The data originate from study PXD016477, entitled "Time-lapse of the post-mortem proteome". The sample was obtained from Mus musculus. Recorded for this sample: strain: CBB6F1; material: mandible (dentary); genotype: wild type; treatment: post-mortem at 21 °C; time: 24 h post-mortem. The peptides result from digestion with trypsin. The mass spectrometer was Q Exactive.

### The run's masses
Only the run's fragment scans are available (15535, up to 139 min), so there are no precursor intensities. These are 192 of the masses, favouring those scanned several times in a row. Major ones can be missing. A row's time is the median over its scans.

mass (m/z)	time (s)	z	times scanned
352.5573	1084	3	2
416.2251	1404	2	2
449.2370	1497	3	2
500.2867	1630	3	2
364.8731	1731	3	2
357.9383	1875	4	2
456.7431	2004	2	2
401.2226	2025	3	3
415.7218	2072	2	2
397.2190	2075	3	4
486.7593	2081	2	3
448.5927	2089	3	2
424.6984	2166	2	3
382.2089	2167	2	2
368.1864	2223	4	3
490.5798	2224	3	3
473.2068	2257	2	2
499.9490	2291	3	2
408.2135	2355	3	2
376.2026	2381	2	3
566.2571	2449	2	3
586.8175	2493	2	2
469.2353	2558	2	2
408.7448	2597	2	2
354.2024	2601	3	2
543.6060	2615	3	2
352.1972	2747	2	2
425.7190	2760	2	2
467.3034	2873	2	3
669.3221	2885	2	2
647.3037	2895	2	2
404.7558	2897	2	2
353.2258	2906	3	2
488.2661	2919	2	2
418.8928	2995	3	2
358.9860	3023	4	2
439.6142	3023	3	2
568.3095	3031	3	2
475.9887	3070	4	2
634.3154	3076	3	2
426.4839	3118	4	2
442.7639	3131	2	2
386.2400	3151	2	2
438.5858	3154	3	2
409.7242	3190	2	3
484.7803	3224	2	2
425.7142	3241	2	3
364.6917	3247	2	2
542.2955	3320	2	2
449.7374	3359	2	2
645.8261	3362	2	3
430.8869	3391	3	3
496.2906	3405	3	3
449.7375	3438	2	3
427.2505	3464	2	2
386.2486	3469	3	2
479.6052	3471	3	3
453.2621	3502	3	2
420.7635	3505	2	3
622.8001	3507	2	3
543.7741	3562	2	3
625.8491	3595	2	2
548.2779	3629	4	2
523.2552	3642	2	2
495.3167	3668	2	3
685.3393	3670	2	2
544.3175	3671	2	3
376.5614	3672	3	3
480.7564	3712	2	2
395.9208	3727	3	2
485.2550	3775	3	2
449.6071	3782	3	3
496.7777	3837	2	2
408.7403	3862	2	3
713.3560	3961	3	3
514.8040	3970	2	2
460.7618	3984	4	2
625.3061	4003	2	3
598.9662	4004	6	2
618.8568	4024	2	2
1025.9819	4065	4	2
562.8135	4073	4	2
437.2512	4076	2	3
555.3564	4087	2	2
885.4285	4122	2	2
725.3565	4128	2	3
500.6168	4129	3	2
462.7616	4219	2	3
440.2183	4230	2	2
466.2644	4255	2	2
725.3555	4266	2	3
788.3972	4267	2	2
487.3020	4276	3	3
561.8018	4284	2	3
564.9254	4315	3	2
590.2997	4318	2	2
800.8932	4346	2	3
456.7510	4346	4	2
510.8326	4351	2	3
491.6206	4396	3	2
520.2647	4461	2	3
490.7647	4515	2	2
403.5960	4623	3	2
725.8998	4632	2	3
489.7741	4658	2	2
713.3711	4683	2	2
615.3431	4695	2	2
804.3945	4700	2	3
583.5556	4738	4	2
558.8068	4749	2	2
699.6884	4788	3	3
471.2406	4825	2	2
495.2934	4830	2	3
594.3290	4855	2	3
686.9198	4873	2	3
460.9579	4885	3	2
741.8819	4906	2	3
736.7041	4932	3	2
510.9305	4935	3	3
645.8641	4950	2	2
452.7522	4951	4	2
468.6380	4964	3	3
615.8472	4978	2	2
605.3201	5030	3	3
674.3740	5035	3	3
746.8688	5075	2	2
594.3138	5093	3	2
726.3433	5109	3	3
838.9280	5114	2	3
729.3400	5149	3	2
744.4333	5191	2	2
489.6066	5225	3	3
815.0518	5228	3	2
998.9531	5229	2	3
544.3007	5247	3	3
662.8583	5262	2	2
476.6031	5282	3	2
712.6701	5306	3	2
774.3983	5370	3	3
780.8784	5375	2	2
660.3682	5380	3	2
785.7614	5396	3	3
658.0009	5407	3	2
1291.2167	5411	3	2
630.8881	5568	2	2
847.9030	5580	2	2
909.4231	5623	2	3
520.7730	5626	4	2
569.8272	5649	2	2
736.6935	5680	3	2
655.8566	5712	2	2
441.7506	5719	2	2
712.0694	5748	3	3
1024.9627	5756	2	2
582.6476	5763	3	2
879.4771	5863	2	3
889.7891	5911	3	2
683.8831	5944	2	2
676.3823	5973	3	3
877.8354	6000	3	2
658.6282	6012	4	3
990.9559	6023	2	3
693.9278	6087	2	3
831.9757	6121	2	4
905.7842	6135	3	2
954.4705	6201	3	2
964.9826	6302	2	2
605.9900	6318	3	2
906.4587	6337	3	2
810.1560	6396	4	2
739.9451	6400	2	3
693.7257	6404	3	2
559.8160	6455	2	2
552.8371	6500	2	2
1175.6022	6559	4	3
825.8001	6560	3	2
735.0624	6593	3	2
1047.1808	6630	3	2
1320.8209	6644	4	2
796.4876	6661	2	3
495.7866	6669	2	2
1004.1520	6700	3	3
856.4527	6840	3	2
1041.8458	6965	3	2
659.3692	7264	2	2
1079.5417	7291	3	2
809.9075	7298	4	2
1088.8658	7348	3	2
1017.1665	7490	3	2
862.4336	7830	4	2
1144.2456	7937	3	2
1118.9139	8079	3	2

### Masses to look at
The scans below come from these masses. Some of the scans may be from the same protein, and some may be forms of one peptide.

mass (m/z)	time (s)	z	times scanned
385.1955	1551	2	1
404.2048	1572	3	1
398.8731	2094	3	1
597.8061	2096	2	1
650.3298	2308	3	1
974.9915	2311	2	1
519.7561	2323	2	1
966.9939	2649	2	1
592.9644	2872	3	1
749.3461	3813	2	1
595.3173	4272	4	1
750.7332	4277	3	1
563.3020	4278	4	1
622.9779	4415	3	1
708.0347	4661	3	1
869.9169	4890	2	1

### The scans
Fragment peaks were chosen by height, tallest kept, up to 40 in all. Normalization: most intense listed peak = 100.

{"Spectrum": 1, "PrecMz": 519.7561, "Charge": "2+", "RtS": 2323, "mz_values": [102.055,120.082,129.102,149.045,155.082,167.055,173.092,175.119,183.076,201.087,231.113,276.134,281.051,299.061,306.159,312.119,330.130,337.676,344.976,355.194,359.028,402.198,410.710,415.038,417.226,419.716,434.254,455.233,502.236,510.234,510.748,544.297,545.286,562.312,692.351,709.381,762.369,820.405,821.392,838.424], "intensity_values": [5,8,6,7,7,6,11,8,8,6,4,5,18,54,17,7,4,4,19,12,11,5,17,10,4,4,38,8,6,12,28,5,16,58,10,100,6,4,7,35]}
Peak assignments: a1 102.06; F immonium 120.08; a2 173.09; y1 175.12; b2-H2O 183.08; b2 201.09; int FQ 276.13; y2 306.16; b3-H2O 312.12; b3 330.13; y5++ 355.19; y6-H2O++ 410.71; y3-NH3 417.23; y6++ 419.72; y3 434.25; y7++ 455.23; precursor-H2O++ 510.75; y4-NH3 545.29; y4 562.31; y5-NH3 692.35; y5 709.38; y6-NH3 821.39; y6 838.42
Likeliest peptide: EAEFQKMR
Confidence: secure
Competing matches: none in contention
From: Myosin-1 (Myh1, Q5SX40) (or a close relative)

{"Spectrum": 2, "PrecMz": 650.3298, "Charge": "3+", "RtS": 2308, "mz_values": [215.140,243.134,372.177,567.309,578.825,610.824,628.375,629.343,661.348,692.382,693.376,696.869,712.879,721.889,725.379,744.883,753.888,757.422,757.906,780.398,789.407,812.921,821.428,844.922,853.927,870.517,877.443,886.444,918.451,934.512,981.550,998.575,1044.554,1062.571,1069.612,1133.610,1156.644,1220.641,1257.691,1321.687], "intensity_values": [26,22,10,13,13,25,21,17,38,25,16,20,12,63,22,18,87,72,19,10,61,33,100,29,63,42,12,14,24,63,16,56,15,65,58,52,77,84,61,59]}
Peak assignments: a2 215.14; b2 243.13; b3 372.18; y9++ 567.31; y10-CH4SO++ 578.83; y10++ 610.82; y11++ 661.35; y5 692.38; y13-CH4SO++ 693.38; y12++ 696.87; y14-CH4SO++ 721.89; y13++ 725.38; y14-H2O++ 744.88; y14++ 753.89; y15-H2O++ 780.40; y15++ 789.41; y6 821.43; y16-H2O++ 844.92; y16++ 853.93; y7-CH4SO 870.52; y17-CH4SO++ 886.44; y17++ 918.45; y7 934.51; y8-CH4SO 998.58; y8-H2O 1044.55; y8 1062.57; y9-CH4SO 1069.61; y9 1133.61; y10-CH4SO 1156.64; y10 1220.64; y11-CH4SO 1257.69; y11 1321.69
Likeliest peptide: LEEAGGATSAQIEM(ox)NKKR
Confidence: secure
Competing matches: none in contention
From: Myosin-1 (Myh1, Q5SX40) (or a close relative)

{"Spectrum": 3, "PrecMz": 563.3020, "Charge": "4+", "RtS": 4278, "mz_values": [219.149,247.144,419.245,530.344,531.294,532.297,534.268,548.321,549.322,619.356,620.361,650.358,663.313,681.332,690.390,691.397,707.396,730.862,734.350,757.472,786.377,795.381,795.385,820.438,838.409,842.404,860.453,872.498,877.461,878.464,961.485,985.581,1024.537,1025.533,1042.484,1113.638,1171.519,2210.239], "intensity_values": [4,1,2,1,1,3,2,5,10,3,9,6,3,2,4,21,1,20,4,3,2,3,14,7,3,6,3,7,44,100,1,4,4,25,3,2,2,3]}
Peak assignments: y4 530.34; y9-H2O++ 548.32; y11++ 650.36; y6 757.47; b15-H2O++ 795.38; b8 838.41; y7 872.50; y8 985.58; y9 1113.64
Likeliest peptide: KHADSVAELGEQIDNLQRVK
Confidence: probable
Competing matches: none in contention
From: Myosin-1 (Myh1, Q5SX40) (or a close relative)

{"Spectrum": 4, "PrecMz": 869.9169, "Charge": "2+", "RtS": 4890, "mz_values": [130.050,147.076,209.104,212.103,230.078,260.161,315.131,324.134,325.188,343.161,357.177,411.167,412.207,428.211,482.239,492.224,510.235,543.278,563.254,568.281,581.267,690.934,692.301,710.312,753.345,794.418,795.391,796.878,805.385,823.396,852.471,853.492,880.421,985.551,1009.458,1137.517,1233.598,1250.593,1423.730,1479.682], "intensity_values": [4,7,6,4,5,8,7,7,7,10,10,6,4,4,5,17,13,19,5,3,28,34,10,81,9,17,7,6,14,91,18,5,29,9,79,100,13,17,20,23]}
Peak assignments: y1-NH3 130.05; y1 147.08; b2 209.10; int DN 230.08; y2 260.16; int GEQ 315.13; b3 324.13; int IDN 343.16; y3-NH3 357.18; b4 411.17; b8++ 412.21; a5 482.24; b5-H2O 492.22; b5 510.24; b6-H2O 563.25; b6 581.27; b7-H2O 692.30; b7 710.31; b15++ 796.88; b8-H2O 805.39; b8 823.40; b9 880.42; b10 1009.46; b11 1137.52; b12-NH3 1233.60; b12 1250.59; b14 1479.68
Likeliest peptide: HADSVAELGEQIDNLQ
Confidence: secure
Competing matches: none in contention
From: Myosin-1 (Myh1, Q5SX40) (or a close relative)

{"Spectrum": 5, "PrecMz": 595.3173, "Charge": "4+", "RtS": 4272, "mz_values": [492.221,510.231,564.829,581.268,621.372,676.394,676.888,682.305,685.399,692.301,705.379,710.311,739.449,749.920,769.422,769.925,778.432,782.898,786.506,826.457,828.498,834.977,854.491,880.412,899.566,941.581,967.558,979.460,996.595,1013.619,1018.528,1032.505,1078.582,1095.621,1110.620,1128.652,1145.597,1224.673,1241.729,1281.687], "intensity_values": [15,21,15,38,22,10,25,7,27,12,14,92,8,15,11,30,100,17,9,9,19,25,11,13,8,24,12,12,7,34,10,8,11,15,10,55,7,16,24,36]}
Compared with scan 4, the neutral mass is about 639.42 Da heavier. Recurring here: that scan's b5, b6, b7 and b9. Shifted by that mass: that scan's y1 to 786.51 (y6 here).
Peak assignments: b5-H2O 492.22; b5 510.23; y9++ 564.83; b6 581.27; y10++ 621.37; y11-H2O++ 676.39; y11-NH3++ 676.89; y11++ 685.40; b7-H2O 692.30; b7 710.31; y12++ 749.92; y13-H2O++ 769.42; y13-NH3++ 769.93; y13++ 778.43; y6 786.51; y14-NH3++ 826.46; y14++ 834.98; b9 880.41; y8-NH3 996.60; y8 1013.62; y9 1128.65; y10 1241.73
Likeliest peptide: HADSVAELGEQIDNLQRVKQK
Confidence: secure
Competing matches: none in contention
From: Myosin-1 (Myh1, Q5SX40) (or a close relative)

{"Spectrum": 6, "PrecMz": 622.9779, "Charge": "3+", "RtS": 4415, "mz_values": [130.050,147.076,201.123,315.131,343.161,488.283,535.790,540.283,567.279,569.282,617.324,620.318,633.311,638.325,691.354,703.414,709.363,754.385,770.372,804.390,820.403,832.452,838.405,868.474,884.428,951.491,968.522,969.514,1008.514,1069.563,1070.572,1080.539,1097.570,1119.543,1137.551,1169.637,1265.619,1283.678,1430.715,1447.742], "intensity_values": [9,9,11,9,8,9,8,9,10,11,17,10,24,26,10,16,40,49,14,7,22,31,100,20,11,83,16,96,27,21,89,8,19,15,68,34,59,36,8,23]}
Against scan 4, the neutral mass is about 128.09 Da heavier. Shared peaks include scan 4's y1. Moved by the same mass: scan 4's b5 to 638.33 (b6 here), b6 to 709.36 (b7 here), b7 to 838.41 (b8 here), b8 to 951.49 (b9 here), b9 to 1008.51 (b10 here).
Peak assignments: y1-NH3 130.05; y1 147.08; int GEQ 315.13; int IDN 343.16; b11++ 569.28; b6-H2O 620.32; b12++ 633.31; b6 638.33; b7-H2O 691.35; b7 709.36; b15++ 804.39; b8-H2O 820.40; b8 838.41; b9 951.49; b10 1008.51; b11-H2O 1119.54; b11 1137.55; b12 1265.62
Likeliest peptide: KHADSVAELGEQIDNLQ
Confidence: secure
Competing matches: none in contention
From: Myosin-1 (Myh1, Q5SX40) (or a close relative)

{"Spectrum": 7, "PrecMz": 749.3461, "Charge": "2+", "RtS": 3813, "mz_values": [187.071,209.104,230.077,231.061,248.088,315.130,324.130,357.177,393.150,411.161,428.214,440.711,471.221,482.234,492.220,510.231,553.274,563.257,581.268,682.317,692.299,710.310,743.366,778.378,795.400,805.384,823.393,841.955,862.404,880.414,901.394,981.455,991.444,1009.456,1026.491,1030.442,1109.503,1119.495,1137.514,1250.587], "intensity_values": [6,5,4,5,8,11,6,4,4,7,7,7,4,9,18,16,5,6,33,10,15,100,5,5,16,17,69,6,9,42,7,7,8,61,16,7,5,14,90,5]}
Relative to scan 4, this peptide measures about 241.14 Da lighter. Shared peaks include that scan's b5, b6, b7, b8, b9, b10, b11 and b12.
Peak assignments: int AD 187.07; b2 209.10; y2-H2O 230.08; y2-NH3 231.06; y2 248.09; int GEQ 315.13; b3 324.13; int QID 357.18; b4-H2O 393.15; b4 411.16; int LGEQ 428.21; b9++ 440.71; y4-H2O 471.22; a5 482.23; b5-H2O 492.22; b5 510.23; a6 553.27; b6-H2O 563.26; b6 581.27; a7 682.32; b7-H2O 692.30; b7 710.31; a8 795.40; b8-H2O 805.38; b8 823.39; b9-H2O 862.40; b9 880.41; a10 981.46; b10-H2O 991.44; b10 1009.46; b11-H2O 1119.50; b11 1137.51; b12 1250.59
Likeliest peptide: HADSVAELGEQIDN
Confidence: secure
Competing matches: none in contention
From: Myosin-1 (Myh1, Q5SX40) (or a close relative)

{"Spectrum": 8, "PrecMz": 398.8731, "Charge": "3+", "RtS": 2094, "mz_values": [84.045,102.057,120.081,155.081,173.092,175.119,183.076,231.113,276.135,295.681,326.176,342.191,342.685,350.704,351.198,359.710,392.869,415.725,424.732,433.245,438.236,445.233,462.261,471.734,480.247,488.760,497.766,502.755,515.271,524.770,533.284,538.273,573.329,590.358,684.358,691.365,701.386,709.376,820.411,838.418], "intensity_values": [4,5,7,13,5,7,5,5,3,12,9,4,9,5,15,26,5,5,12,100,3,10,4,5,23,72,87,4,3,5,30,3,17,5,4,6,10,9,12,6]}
Against scan 1, this peptide measures about 156.10 Da heavier. The peaks in common include scan 1's y1. Moved by the same mass, divided by the ion's charge: scan 1's y2 to 462.26 (y3 here), y3 to 590.36 (y4 here), y5++ to 433.25 (y6++ here), y6++ to 497.77 (y7++ here), y7++ to 533.28 (y8++ here).
Peak assignments: E-H2O immonium 84.05; a1 102.06; F immonium 120.08; a2 173.09; y1 175.12; b2-H2O 183.08; int FQ 276.14; y4++ 295.68; y5-NH3++ 351.20; y5++ 359.71; precursor-H2O+++ 392.87; y6-NH3++ 424.73; y6++ 433.25; y3-NH3 445.23; y3 462.26; y7-H2O++ 488.76; y7++ 497.77; y8-NH3++ 524.77; y8++ 533.28; y4-NH3 573.33; y4 590.36; y5-NH3 701.39
Likeliest peptide: EAEFQKMRR
Confidence: secure
Competing matches: none in contention
From: Myosin-1 (Myh1, Q5SX40) (or a close relative)

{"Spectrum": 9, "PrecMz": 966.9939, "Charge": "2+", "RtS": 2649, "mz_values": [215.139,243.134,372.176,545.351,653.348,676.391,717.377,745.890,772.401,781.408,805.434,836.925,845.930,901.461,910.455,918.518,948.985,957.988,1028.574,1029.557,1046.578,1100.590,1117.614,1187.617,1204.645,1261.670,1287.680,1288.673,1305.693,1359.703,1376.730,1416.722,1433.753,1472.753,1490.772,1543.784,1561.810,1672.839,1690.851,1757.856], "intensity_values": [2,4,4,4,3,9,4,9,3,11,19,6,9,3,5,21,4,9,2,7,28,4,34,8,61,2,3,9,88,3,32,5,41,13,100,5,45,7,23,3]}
Against scan 2, the neutral mass is about 15.99 Da lighter. Shared peaks include scan 2's b2 and b3. Shifted by that mass: that scan's y5 to 676.39, y6 to 805.43, y7 to 918.52, y8 to 1046.58, y9 to 1117.61.
Peak assignments: a2 215.14; b2 243.13; b3 372.18; y4 545.35; y11++ 653.35; y5 676.39; y13++ 717.38; y14++ 745.89; y15-H2O++ 772.40; y15++ 781.41; y6 805.43; y16-H2O++ 836.93; y16++ 845.93; y17++ 910.46; y7 918.52; precursor-H2O++ 957.99; y8-H2O 1028.57; y8-NH3 1029.56; y8 1046.58; y9-NH3 1100.59; y9 1117.61; y10-NH3 1187.62; y10 1204.65; y11-H2O 1287.68; y11-NH3 1288.67; y11 1305.69; y12-NH3 1359.70; y12 1376.73; y13-NH3 1416.72; y13 1433.75; y14-H2O 1472.75; y14 1490.77; y15 1561.81; y16-H2O 1672.84; y16 1690.85
Likeliest peptide: LEEAGGATSAQIEMNKKR
Confidence: secure
Competing matches: none in contention
From: Myosin-1 (Myh1, Q5SX40) (or a close relative)

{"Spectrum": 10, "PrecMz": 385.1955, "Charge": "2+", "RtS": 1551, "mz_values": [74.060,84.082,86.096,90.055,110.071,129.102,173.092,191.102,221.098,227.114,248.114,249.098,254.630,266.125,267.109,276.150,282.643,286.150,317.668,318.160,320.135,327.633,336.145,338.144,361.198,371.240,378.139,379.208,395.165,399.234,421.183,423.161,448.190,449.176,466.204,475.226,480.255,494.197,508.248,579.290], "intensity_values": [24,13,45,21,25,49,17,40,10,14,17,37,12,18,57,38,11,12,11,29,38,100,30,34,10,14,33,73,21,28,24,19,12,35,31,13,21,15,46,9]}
Peak assignments: T immonium 74.06; L/I immonium 86.10; y1 90.06; H immonium 110.07; y2-H2O 173.09; y2 191.10; b4++ 254.63; y6-NH3++ 320.14; int HEA 338.14; b3-H2O 361.20; b3 379.21; int QHE 395.17; int QHEA 466.20; a4 480.26; b4 508.25; b5 579.29
Likeliest peptide: LQHEATA
Confidence: probable
Competing matches: none in contention
From: Myosin-1 (Myh1, Q5SX40) (or a close relative)

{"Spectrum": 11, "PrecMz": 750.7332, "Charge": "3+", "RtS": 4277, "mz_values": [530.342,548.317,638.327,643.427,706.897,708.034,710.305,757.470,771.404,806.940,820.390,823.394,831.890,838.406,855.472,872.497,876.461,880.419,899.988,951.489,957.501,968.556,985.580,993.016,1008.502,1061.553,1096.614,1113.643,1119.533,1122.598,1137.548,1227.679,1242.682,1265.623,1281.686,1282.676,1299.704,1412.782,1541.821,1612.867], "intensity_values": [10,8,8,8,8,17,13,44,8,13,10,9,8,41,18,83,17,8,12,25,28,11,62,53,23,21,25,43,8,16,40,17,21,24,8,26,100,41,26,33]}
Same neutral mass as scan 3, in a different charge state and at about the same time. Recurring here: that scan's b8, y4, y6, y7, y8 and y9.
Peak assignments: y4 530.34; y9-H2O++ 548.32; b6 638.33; y5 643.43; y12++ 706.90; y19+++ 708.03; y6 757.47; y14++ 806.94; b8-H2O 820.39; b8 838.41; y7-NH3 855.47; y7 872.50; y16++ 899.99; b9 951.49; y17++ 957.50; y8-NH3 968.56; y8 985.58; y18++ 993.02; b10 1008.50; y19++ 1061.55; y9-NH3 1096.61; y9 1113.64; b11 1137.55; y10 1242.68; b12 1265.62; y11-H2O 1281.69; y11-NH3 1282.68; y11 1299.70; y12 1412.78; y13 1541.82; y14 1612.87
Likeliest peptide: KHADSVAELGEQIDNLQRVK
Confidence: secure
Competing matches: none in contention
From: Myosin-1 (Myh1, Q5SX40) (or a close relative)

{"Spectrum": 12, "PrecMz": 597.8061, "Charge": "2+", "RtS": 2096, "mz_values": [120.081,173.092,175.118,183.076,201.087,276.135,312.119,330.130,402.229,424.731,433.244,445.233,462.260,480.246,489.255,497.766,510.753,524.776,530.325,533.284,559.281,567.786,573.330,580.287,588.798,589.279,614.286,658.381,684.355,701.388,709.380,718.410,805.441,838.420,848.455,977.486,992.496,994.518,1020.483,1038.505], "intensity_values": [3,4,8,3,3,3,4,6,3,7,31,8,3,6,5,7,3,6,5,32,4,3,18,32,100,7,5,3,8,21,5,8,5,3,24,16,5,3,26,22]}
The same neutral mass as scan 8, at another charge and at about the same time. Shared peaks include that scan's y1, y3, y6++, y7++ and y8++.
Peak assignments: F immonium 120.08; a2 173.09; y1 175.12; b2-H2O 183.08; b2 201.09; int FQ 276.14; b3-H2O 312.12; b3 330.13; y6-NH3++ 424.73; y6++ 433.24; y3-NH3 445.23; y3 462.26; y7-NH3++ 489.26; y7++ 497.77; b8++ 510.75; y8-NH3++ 524.78; y8++ 533.28; y4-NH3 573.33; precursor-H2O++ 588.80; y5-NH3 701.39; y5 718.41; y6-NH3 848.46; a8 992.50; y7 994.52; b8 1020.48
Likeliest peptide: EAEFQKMRR
Confidence: secure
Competing matches: none in contention
From: Myosin-1 (Myh1, Q5SX40) (or a close relative)

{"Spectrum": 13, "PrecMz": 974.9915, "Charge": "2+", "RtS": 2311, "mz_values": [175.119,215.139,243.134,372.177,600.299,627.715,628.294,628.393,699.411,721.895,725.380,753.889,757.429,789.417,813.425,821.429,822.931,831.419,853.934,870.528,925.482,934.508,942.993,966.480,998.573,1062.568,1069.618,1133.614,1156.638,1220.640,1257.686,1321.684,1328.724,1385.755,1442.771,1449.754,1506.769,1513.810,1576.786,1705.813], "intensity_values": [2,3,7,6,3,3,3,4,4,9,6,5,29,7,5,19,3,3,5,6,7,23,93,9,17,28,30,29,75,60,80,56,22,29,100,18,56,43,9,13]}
The same neutral mass as scan 2, in a different charge state and at about the same time. The peaks in common include that scan's y8, y9, y10, y11, y13++, y14++, y15++ and y16++.
Peak assignments: y1 175.12; a2 215.14; b2 243.13; b3 372.18; a7 600.30; b7 628.29; y5-CH4SO 628.39; y14-CH4SO++ 721.90; y13++ 725.38; y14++ 753.89; y6-CH4SO 757.43; y15++ 789.42; y6 821.43; y16++ 853.93; y7 934.51; precursor-CH4SO++ 942.99; precursor-NH3++ 966.48; y8-CH4SO 998.57; y8 1062.57; y9-CH4SO 1069.62; y9 1133.61; y10-CH4SO 1156.64; y10 1220.64; y11-CH4SO 1257.69; y11 1321.68; y12-CH4SO 1328.72; y13-CH4SO 1385.76; y14-CH4SO 1442.77; y13 1449.75; y14 1506.77; y15-CH4SO 1513.81
Likeliest peptide: LEEAGGATSAQIEM(ox)NKKR
Confidence: secure
Competing matches: none in contention
From: Myosin-1 (Myh1, Q5SX40) (or a close relative)

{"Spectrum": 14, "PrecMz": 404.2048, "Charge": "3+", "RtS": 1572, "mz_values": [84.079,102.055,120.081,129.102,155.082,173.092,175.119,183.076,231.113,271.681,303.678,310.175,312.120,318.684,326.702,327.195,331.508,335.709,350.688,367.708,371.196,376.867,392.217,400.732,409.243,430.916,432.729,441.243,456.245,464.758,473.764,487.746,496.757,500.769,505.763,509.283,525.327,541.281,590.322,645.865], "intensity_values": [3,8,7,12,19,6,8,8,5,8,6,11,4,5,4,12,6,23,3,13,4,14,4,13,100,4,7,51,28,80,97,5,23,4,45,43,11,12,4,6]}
Relative to scan 12, this peptide measures about 15.99 Da heavier. The peaks in common include scan 12's y1. Moved by the same mass, divided by the ion's charge: that scan's y6++ to 441.24, y7++ to 505.76, y8++ to 541.28.
Peak assignments: a1 102.06; F immonium 120.08; a2 173.09; y1 175.12; b2-H2O 183.08; y4-CH4SO++ 271.68; y4++ 303.68; b3-H2O 312.12; y5-CH4SO++ 335.71; y5++ 367.71; y6-CH4SO++ 409.24; y6-NH3++ 432.73; y6++ 441.24; y7-CH4SO++ 473.76; y7-H2O++ 496.76; y7++ 505.76; y8-CH4SO++ 509.28; y8++ 541.28
Likeliest peptide: EAEFQKM(ox)RR
Confidence: secure
Competing matches: none in contention
From: Myosin-1 (Myh1, Q5SX40) (or a close relative)

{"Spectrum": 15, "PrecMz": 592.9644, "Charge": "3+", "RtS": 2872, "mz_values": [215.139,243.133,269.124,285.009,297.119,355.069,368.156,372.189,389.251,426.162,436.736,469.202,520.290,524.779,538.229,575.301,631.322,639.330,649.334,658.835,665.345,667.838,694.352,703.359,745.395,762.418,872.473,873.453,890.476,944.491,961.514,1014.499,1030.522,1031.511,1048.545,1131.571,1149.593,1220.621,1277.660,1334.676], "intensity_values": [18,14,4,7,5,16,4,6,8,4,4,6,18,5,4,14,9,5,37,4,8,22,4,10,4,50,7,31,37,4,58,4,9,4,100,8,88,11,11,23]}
Compared with scan 9, the neutral mass is about 156.10 Da lighter. The peaks in common include that scan's b2. Shifted by that mass: scan 9's y4 to 389.25 (y3 here), y5 to 520.29 (y4 here), y6 to 649.33 (y5 here), y7 to 762.42 (y6 here), y8 to 890.48 (y7 here).
Peak assignments: a2 215.14; b2 243.13; y3 389.25; y7-H2O++ 436.74; y4 520.29; y9++ 524.78; y10++ 575.30; y5-H2O 631.32; y12++ 639.33; y5 649.33; y13-H2O++ 658.84; y13++ 667.84; y14-H2O++ 694.35; y14++ 703.36; y6-NH3 745.40; y6 762.42; y7-H2O 872.47; y7-NH3 873.45; y7 890.48; y8-NH3 944.49; y8 961.51; y9-NH3 1031.51; y9 1048.55; y10 1149.59; y11 1220.62; y12 1277.66; y13 1334.68
Likeliest peptide: LEEAGGATSAQIEMNKK
Confidence: secure
Competing matches: none in contention
From: Myosin-1 (Myh1, Q5SX40) (or a close relative)

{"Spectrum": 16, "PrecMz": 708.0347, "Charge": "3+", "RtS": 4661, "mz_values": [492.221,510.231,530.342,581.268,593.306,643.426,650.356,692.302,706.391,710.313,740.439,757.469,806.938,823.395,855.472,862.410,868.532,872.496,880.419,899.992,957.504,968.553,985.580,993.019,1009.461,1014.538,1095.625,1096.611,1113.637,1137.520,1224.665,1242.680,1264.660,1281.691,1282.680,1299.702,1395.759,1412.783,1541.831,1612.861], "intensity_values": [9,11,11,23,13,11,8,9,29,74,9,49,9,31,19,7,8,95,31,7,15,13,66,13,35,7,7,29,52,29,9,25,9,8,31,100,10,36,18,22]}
Relative to scan 11, the neutral mass is about 128.10 Da lighter. Recurring here: that scan's y11, y12, y13, y14, y14++, y16++, y17++ and y18++. Shifted by that mass: scan 11's b6 to 510.23 (b5 here), b8 to 710.31 (b7 here), b9 to 823.40 (b8 here), b10 to 880.42 (b9 here), b11 to 1009.46 (b10 here).
Peak assignments: b5-H2O 492.22; b5 510.23; y4 530.34; b6 581.27; y5 643.43; y11++ 650.36; b7-H2O 692.30; b7 710.31; y6-NH3 740.44; y6 757.47; y14++ 806.94; b8 823.40; y7-NH3 855.47; b9-H2O 862.41; y7 872.50; b9 880.42; y16++ 899.99; y17++ 957.50; y8-NH3 968.55; y8 985.58; y18++ 993.02; b10 1009.46; y9-H2O 1095.63; y9-NH3 1096.61; y9 1113.64; b11 1137.52; y10-H2O 1224.67; y10 1242.68; y11-H2O 1281.69; y11-NH3 1282.68; y11 1299.70; y12-NH3 1395.76; y12 1412.78; y13 1541.83; y14 1612.86
Likeliest peptide: HADSVAELGEQIDNLQRVK
Confidence: secure
Competing matches: none in contention
From: Myosin-1 (Myh1, Q5SX40) (or a close relative)

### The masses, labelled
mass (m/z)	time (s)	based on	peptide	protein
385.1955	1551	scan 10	LQHEATA	Myh1 (or a close relative)
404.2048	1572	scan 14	EAEFQKM(ox)RR	Myh1 (or a close relative)
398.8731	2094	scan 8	EAEFQKMRR	Myh1 (or a close relative)
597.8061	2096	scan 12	EAEFQKMRR	Myh1 (or a close relative)
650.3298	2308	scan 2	LEEAGGATSAQIEM(ox)NKKR	Myh1 (or a close relative)
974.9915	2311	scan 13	LEEAGGATSAQIEM(ox)NKKR	Myh1 (or a close relative)
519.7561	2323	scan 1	EAEFQKMR	Myh1 (or a close relative)
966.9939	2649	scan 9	LEEAGGATSAQIEMNKKR	Myh1 (or a close relative)
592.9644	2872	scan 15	LEEAGGATSAQIEMNKK	Myh1 (or a close relative)
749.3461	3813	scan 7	HADSVAELGEQIDN	Myh1 (or a close relative)
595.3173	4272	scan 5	HADSVAELGEQIDNLQRVKQK	Myh1 (or a close relative)
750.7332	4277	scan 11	KHADSVAELGEQIDNLQRVK	Myh1 (or a close relative)
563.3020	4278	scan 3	KHADSVAELGEQIDNLQRVK	Myh1 (or a close relative)
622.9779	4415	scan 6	KHADSVAELGEQIDNLQ	Myh1 (or a close relative)
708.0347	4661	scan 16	HADSVAELGEQIDNLQRVK	Myh1 (or a close relative)
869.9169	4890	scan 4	HADSVAELGEQIDNLQ	Myh1 (or a close relative)

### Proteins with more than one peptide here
- Scans 1, 2, 3, 4, 5, 6, 7, 8, 9, 10, 11, 12, 13, 14, 15 and 16: 11 peptides of Myosin-1 (Myh1, Q5SX40). These scans cover residues 1157-1183, 1190-1196 and 1202-1223 of its 1942 residues. Each could also come from a close relative.